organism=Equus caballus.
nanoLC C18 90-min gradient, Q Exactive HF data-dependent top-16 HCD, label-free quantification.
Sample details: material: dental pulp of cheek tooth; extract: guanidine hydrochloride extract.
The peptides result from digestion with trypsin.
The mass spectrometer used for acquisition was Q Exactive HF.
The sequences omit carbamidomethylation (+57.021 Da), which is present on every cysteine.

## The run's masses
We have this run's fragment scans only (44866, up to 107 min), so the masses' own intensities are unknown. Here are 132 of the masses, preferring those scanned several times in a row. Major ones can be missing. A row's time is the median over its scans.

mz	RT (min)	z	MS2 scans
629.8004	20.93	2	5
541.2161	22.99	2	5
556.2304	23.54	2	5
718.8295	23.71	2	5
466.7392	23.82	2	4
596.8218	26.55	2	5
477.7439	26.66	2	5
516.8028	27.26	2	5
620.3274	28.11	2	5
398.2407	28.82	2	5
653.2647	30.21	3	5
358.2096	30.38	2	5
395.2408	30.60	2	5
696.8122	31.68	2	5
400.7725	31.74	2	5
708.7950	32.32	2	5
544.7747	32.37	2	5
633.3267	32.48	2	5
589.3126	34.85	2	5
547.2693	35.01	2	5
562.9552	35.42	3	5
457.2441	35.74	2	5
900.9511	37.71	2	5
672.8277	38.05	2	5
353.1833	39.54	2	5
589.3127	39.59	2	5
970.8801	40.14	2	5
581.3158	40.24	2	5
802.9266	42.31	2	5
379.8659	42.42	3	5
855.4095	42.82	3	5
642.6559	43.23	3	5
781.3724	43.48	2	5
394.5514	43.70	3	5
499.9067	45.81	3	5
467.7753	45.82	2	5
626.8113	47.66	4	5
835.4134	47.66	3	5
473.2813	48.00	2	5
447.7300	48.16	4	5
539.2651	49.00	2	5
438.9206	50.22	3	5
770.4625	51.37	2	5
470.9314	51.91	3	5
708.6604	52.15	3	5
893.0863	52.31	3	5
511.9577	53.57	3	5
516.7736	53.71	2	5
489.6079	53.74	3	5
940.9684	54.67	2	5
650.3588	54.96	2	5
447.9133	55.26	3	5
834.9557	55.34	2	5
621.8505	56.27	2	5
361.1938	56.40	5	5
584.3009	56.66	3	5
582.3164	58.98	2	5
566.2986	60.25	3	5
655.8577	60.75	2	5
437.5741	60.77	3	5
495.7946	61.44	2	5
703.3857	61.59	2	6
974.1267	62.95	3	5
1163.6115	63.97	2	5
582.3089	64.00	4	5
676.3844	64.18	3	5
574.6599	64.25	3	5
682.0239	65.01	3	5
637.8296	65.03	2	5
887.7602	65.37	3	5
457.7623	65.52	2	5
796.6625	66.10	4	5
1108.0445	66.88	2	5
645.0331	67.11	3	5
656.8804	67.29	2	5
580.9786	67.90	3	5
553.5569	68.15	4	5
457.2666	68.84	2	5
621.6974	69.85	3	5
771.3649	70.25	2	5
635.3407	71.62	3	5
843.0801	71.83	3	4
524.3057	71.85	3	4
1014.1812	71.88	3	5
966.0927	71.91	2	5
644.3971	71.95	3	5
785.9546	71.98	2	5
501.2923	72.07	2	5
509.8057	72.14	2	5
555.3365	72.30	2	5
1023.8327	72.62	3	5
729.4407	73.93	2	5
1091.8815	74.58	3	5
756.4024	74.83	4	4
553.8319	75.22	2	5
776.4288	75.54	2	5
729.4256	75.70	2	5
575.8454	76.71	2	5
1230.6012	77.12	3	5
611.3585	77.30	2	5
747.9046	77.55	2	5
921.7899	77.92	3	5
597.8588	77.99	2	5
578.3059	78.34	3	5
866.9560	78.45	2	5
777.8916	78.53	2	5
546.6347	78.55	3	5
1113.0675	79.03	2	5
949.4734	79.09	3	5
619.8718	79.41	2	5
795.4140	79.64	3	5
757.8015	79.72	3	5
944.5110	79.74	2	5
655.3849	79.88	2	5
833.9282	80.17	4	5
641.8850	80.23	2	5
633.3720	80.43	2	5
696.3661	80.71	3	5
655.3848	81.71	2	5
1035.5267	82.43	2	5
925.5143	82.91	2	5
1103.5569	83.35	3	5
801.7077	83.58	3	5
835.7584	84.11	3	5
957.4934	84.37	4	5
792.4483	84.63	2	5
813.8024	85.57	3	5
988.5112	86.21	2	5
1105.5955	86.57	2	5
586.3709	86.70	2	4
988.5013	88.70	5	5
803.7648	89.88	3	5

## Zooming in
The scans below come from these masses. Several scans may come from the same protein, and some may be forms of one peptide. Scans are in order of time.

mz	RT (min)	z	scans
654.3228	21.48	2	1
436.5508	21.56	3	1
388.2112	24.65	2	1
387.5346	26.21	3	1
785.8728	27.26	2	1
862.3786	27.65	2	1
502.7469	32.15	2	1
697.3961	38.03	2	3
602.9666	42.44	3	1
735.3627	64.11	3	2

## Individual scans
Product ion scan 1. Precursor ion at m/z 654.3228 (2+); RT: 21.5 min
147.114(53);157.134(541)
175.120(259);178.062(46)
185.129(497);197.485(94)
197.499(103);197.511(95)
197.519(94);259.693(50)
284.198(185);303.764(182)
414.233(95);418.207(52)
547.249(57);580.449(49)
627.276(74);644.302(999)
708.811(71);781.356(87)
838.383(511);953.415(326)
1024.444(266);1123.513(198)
Marked peaks:
mz,ion
175.12,y_1 +R
418.21,y_3 +NE
547.25,y_4 +E
644.30,y_5 +P
781.36,y_6 +H
838.38,y_7 +G
953.42,y_8 +D
1024.44,y_9 +A
1123.51,y_10 +V
185.13,b_2 +AL
284.20,b_3 +V
627.28,y_5-NH3
157.13,a_2
Proposed peptide: ALVADGHPENER
Certainty: 99%
Could also be: none found
Protein: Spectrin beta chain (SPTBN1, F6UM00)

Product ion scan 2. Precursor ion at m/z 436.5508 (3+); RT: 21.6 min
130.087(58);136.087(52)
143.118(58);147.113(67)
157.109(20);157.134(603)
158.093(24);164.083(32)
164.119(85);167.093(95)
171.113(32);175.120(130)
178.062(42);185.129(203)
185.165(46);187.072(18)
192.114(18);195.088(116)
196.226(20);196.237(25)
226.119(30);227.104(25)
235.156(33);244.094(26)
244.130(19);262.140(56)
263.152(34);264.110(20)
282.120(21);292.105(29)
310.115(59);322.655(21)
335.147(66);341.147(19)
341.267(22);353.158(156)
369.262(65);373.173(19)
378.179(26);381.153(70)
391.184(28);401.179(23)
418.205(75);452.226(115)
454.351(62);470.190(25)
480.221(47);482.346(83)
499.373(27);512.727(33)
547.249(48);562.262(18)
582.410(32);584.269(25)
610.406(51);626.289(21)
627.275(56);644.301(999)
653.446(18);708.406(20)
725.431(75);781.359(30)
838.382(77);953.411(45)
The same neutral mass as scan 1, in a different charge state and at about the same time. The peaks in common include scan 1's b_2, y_1, y_3, y_4, y_5, y_6, y_7 and y_8.
Marked peaks:
mz,ion
175.12,y_1 +R
418.21,y_3 +NE
547.25,y_4 +E
644.30,y_5 +P
322.66,y_5^2+
781.36,y_6 +H
391.18,y_6^2+
838.38,y_7 +G
953.41,y_8 +D
512.73,y_9^2+ +A
562.26,y_10^2+ +V
185.13,b_2 +AL
157.11,y_1-H2O
158.09,y_1-NH3
401.18,y_3-NH3
626.29,y_5-H2O
627.28,y_5-NH3
157.13,a_2
143.12,int. VA-CO
167.09,int. GH-CO
171.11,int. VA
187.07,int. AD
195.09,int. GH
227.10,int. PE
244.09,int. EN
310.12,int. DGH
341.15,int. PEN
381.15,int. ADGH
470.19,int. PENE
Proposed peptide: ALVADGHPENER
Certainty: 99%
Could also be: none found
Protein: Spectrin beta chain (SPTBN1, F6UM00)

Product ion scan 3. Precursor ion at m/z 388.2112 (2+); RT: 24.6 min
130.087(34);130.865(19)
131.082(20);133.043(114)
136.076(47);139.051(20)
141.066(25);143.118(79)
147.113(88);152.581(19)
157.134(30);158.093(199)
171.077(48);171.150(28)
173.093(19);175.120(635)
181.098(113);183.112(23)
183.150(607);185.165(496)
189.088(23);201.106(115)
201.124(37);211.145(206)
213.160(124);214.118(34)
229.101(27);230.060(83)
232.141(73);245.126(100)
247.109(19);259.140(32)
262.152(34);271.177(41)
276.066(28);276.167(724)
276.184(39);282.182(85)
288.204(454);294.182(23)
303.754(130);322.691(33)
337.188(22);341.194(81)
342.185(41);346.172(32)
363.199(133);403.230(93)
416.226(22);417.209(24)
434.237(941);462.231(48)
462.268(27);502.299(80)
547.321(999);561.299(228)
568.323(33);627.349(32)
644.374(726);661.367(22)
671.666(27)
Marked peaks:
mz,ion
175.12,y_1 +R
262.15,y_2 +S
363.20,y_3 +T
434.24,y_4 +A
547.32,y_5 +L
644.37,y_6 +P
322.69,y_6^2+
229.10,b_2 +MP
342.19,b_3 +L
158.09,y_1-NH3
245.13,y_2-NH3
346.17,y_3-NH3
416.23,y_4-H2O
417.21,y_4-NH3
627.35,y_6-NH3
201.11,a_2
171.08,int. TS-H2O
173.09,int. AT
183.15,int. PL-CO
189.09,int. TS
211.15,int. PL
282.18,int. PLA
Proposed peptide: MPLATSR
Certainty: 99%
Could also be: none found
Protein: Spectrin beta chain (SPTBN1, F6UM00)

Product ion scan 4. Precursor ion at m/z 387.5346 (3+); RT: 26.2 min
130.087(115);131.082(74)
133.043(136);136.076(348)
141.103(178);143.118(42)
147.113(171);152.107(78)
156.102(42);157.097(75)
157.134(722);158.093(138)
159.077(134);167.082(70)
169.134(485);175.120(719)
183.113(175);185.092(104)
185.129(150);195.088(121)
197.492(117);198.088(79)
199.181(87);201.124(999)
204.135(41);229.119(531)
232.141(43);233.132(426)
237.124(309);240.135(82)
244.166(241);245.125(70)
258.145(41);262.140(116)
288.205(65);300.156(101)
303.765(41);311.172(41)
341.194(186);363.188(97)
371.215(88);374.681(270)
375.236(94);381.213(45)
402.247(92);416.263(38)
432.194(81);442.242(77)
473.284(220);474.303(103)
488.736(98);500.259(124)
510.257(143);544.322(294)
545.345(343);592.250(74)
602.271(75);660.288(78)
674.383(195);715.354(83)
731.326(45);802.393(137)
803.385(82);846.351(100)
Marked peaks:
mz,ion
175.12,y_1 +R
374.68,y_6^2+
432.19,y_7^2+ +D
488.74,y_8^2+ +L
185.13,b_2 +AL
158.09,y_1-NH3
371.22,y_3-NH3
500.26,y_4-NH3
660.29,y_5-NH3
731.33,y_6-NH3
846.35,y_7-NH3
157.13,a_2
133.04,immonium C(cam)
Proposed peptide: ALLDACEGRR
Certainty: 90%
Could also be: none found
Protein: Spectrin beta chain (SPTBN1, F6UM00)
Probably mixed in: VEAVLSR/2 at m/z 387.23, with b_2 229.12, b_3 300.16, y_3 375.24, y_4 474.30, y_5 545.35, y_6 674.38

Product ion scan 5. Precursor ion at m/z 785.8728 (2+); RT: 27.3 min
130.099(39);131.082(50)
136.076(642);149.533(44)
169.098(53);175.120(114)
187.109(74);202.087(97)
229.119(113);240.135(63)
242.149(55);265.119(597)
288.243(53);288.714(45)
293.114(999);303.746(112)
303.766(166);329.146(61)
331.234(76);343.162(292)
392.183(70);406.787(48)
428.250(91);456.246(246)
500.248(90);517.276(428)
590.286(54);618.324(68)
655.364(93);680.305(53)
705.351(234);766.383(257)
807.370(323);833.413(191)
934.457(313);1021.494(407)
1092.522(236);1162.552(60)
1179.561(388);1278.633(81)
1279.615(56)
Marked peaks:
mz,ion
175.12,y_1 +R
517.28,y_5
618.32,y_6 +T
705.35,y_7 +S
833.41,y_8 +Q
934.46,y_9 +T
1021.49,y_10 +S
1092.52,y_11 +A
1179.56,y_12 +S
590.29,y_12^2+
1278.63,y_13 +V
293.11,b_2 +YE
392.18,b_3 +V
500.25,y_5-NH3
265.12,a_2
169.10,int. PA
187.11,int. VS
229.12,int. EV
343.16,int. PASS
136.08,immonium Y
Proposed peptide: YEVSASTQSTPASSR
Certainty: 99%
Could also be: none found
Protein: Spectrin beta chain (SPTBN1, F6UM00)

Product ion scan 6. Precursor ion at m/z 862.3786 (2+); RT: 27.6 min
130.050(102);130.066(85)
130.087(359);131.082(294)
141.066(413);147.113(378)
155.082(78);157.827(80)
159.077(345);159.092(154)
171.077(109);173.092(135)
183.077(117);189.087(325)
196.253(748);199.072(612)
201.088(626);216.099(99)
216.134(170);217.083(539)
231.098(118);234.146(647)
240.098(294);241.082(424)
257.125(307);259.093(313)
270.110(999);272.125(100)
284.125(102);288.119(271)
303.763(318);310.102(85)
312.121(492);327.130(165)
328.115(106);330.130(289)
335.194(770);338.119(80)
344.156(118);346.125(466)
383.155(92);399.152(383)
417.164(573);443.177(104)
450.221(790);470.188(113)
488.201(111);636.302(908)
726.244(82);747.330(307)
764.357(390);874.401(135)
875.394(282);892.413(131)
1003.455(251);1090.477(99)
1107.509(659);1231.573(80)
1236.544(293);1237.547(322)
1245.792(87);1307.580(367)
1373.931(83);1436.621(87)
Marked peaks:
mz,ion
147.11,y_1 +K
234.15,y_2 +S
335.19,y_3 +T
450.22,y_4 +D
636.30,y_5 +W
764.36,y_6 +Q
892.41,y_7 +Q
1107.51,y_9 +SQ
1236.54,y_10 +E
1307.58,y_11 +A
1436.62,y_12 +E
159.08,b_2 +AS
288.12,b_3 +E
417.16,b_4 +E
488.20,b_5 +A
130.09,y_1-NH3
216.13,y_2-H2O
747.33,y_6-NH3
874.40,y_7-H2O
875.39,y_7-NH3
1003.46,y_8-NH3
1090.48,y_9-NH3
141.07,b_2-H2O
270.11,b_3-H2O
399.15,b_4-H2O
470.19,b_5-H2O
131.08,a_2
171.08,int. TS-H2O
173.09,int. EA-CO
183.08,int. EA-H2O
189.09,int. TS
199.07,int. SE-H2O
201.09,int. EA
216.10,int. SQ
217.08,int. SE
231.10,int. EE-CO
241.08,int. EE-H2O
257.13,int. QQ
259.09,int. EE
312.12,int. EEA-H2O
328.12,int. SEE-H2O
330.13,int. EEA
344.16,int. SQQ
346.13,int. SEE
159.09,immonium W
1237.55,y_10 13C
Proposed peptide: ASEEAESQQQWDTSK
Certainty: 99%
Could also be: none found
Protein: Spectrin beta chain (SPTBN1, F6UM00)

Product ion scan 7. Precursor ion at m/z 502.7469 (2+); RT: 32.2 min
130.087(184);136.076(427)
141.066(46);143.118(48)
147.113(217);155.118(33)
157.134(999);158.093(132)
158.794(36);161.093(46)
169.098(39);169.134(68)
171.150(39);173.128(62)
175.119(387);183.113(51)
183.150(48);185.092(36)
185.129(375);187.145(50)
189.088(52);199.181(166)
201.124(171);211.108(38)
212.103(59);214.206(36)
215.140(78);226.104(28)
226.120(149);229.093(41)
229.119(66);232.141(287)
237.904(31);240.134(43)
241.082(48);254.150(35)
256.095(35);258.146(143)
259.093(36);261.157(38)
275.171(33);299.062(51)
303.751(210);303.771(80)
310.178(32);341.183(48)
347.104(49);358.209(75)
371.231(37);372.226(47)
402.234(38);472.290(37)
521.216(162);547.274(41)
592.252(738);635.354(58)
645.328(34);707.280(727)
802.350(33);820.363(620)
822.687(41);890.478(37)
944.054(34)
Marked peaks:
mz,ion
175.12,y_1 +R
232.14,y_2 +G
521.22,y_4 +CE
592.25,y_5 +A
707.28,y_6 +D
820.36,y_7 +L
185.13,b_2 +AL
158.09,y_1-NH3
802.35,y_7-H2O
157.13,a_2
201.12,int. LD-CO
229.12,int. LD
347.10,int. DAC
Proposed peptide: ALLDACEGR
Certainty: 99%
Could also be: none found
Protein: Spectrin beta chain (SPTBN1, F6UM00)

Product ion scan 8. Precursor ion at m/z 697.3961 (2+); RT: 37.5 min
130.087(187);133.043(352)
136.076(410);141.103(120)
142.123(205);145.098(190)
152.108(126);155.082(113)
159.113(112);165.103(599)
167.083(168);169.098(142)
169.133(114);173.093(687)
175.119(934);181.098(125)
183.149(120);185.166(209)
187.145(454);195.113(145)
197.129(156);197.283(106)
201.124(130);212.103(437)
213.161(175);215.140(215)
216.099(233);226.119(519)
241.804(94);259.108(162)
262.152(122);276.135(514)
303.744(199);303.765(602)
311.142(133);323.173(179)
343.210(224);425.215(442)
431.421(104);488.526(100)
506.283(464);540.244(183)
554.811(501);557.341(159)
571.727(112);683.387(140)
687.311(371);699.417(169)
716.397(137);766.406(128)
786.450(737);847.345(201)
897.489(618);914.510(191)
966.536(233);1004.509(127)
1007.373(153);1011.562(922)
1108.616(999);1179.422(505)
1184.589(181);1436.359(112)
Marked peaks:
mz,ion
175.12,y_1 +R
343.21,y_3 +PA
557.34,y_5 +TL
699.42,y_7 +AA
786.45,y_8 +S
914.51,y_9 +Q
1011.56,y_10 +P
506.28,y_10^2+
1108.62,y_11 +P
554.81,y_11^2+
173.09,b_2 +TA
766.41,b_8
897.49,y_9-NH3
155.08,b_2-H2O
145.10,a_2
323.17,int. PPQ
Proposed peptide: TALPPQSAATLPAR
Certainty: 99%
Could also be: none found
Protein: Spectrin beta chain (SPTBN1, F6UM00)
Probably mixed in: LTGDCCFDYSR/2 at m/z 697.28, with b_2 215.14, y_2 262.15, y_3 425.22, y_4 540.24, y_5 687.31, y_6 847.35, y_7 1007.37, y_9 1179.42

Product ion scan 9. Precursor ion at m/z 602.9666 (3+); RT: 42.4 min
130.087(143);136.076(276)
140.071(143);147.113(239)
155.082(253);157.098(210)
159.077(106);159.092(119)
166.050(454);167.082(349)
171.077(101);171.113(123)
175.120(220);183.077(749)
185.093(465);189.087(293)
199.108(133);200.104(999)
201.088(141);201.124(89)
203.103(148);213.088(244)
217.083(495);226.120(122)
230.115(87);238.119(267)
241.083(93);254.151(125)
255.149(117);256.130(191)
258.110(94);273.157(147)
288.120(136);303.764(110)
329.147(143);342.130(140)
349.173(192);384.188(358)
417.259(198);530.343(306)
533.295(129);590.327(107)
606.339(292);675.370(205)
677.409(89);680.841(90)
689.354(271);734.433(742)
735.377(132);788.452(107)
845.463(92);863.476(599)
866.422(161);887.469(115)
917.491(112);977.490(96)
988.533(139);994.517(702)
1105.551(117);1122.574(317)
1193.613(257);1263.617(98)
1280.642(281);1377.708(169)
Marked peaks:
mz,ion
147.11,y_1 +K
417.26,y_3 +NR
530.34,y_4 +L
677.41,y_5 +F
734.43,y_6 +G
863.48,y_7 +E
994.52,y_8 +M
1122.57,y_9 +Q
1193.61,y_10 +A
1280.64,y_11 +S
1377.71,y_12 +P
689.35,y_12^2+
200.10,b_2 +AQ
329.15,b_3 +E
130.09,y_1-NH3
845.46,y_7-H2O
977.49,y_8-NH3
1105.55,y_9-NH3
1263.62,y_11-NH3
680.84,y_12-NH3^2+
183.08,b_2-NH3
157.10,int. PS-CO
159.08,int. SA
167.08,int. PS-H2O
171.11,int. TP-CO
185.09,int. PS
199.11,int. TP
230.12,int. QE-CO
238.12,int. PSA-H2O
256.13,int. PSA
258.11,int. QE
384.19,int. PSAQ
Proposed peptide: AQETPSAQMEGFLNRK
Certainty: 99%
Could also be: none found
Protein: Spectrin beta chain (SPTBN1, F6UM00)
Probably mixed in: SEAELAAALSDK/2 at m/z 602.81, with b_2 217.08, b_3 288.12, y_3 349.17, y_5 533.30, y_7 675.37, y_8 788.45, y_9 917.49, y_10 988.53

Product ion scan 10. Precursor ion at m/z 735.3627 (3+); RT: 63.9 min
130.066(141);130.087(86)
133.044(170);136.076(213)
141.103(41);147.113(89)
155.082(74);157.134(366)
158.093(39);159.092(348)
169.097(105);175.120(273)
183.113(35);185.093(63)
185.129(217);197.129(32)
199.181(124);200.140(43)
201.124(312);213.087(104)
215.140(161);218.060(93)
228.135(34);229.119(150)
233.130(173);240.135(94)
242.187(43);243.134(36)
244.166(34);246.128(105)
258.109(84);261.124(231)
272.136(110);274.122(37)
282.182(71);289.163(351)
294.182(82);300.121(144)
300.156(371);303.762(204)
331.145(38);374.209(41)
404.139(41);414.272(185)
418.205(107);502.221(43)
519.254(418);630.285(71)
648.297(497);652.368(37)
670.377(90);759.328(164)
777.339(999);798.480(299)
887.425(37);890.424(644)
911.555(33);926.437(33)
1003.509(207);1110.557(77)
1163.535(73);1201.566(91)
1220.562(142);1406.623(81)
Marked peaks:
mz,ion
175.12,y_1 +R
289.16,y_2 +N
418.21,y_3 +E
519.25,y_4 +T
648.30,y_5 +E
777.34,y_6 +E
890.42,y_7 +I
1003.51,y_8 +L
1163.54,y_9 +C
1220.56,y_10 +G
185.13,b_2 +LA
300.16,b_3 +D
670.38,b_6 +LKE
1201.57,b_10
158.09,y_1-NH3
272.14,y_2-NH3
630.29,y_5-H2O
759.33,y_6-H2O
887.43,y_14-H2O^2+
652.37,b_6-H2O
157.13,a_2
201.12,int. DL-CO
215.14,int. IE-CO
218.06,int. GC
229.12,int. DL
242.19,int. LK
243.13,int. IE
246.13,int. CL-CO
258.11,int. EQ
274.12,int. CL
331.15,int. GCL
404.14,int. WGC
133.04,immonium C(cam)
159.09,immonium W
Proposed peptide: LADLKEQWGCLIEETENR
Certainty: 99%
Could also be: none found
Protein: Spectrin beta chain (SPTBN1, F6UM00)

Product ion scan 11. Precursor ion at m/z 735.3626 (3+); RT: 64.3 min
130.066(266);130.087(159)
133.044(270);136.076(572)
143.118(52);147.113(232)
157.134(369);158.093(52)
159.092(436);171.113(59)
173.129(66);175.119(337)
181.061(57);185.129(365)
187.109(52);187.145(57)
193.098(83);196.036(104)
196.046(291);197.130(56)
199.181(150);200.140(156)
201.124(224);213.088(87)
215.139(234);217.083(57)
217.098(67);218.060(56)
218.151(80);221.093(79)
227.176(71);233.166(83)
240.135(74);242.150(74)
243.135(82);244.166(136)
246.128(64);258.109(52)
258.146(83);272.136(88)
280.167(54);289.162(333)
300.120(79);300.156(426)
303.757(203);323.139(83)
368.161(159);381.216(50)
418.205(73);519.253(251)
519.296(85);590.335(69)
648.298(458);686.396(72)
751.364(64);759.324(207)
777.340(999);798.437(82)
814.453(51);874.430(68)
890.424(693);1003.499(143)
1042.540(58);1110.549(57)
The same precursor as scan 10 and at about the same time. Recurring here: that scan's y_1, y_2, y_3, y_4, y_5, y_6, y_7 and y_8.
Marked peaks:
mz,ion
175.12,y_1 +R
289.16,y_2 +N
418.21,y_3 +E
519.25,y_4 +T
648.30,y_5 +E
777.34,y_6 +E
890.42,y_7 +I
1003.50,y_8 +L
185.13,b_2 +LA
300.16,b_3 +D
798.44,b_7
158.09,y_1-NH3
272.14,y_2-NH3
759.32,y_6-H2O
157.13,a_2
199.18,int. LI-CO
215.14,int. IE-CO
218.06,int. GC
227.18,int. LI
240.14,int. KE-H2O
243.14,int. IE
258.11,int. EQ
258.15,int. KE
133.04,immonium C(cam)
159.09,immonium W
Proposed peptide: LADLKEQWGCLIEETENR
Certainty: 99%
Could also be: none found
Protein: Spectrin beta chain (SPTBN1, F6UM00)

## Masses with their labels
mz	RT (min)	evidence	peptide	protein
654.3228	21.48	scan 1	ALVADGHPENER	SPTBN1
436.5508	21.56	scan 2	ALVADGHPENER	SPTBN1
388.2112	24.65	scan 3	MPLATSR	SPTBN1
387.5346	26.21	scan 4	ALLDACEGRR	SPTBN1
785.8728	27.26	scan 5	YEVSASTQSTPASSR	SPTBN1
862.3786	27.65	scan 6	ASEEAESQQQWDTSK	SPTBN1
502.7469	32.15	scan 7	ALLDACEGR	SPTBN1
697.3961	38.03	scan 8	TALPPQSAATLPAR	SPTBN1
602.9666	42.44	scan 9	AQETPSAQMEGFLNRK	SPTBN1
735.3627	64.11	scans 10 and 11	LADLKEQWGCLIEETENR	SPTBN1

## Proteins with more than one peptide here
- Scans 1, 2, 3, 4, 5, 6, 7, 8, 9, 10 and 11: 9 peptides of Spectrin beta chain (SPTBN1, F6UM00). These scans cover residues 1492-1498, 1554-1571, 1644-1655, 1882-1891, 2096-2110, 2165-2194 and 2298-2312 of its 2351 residues.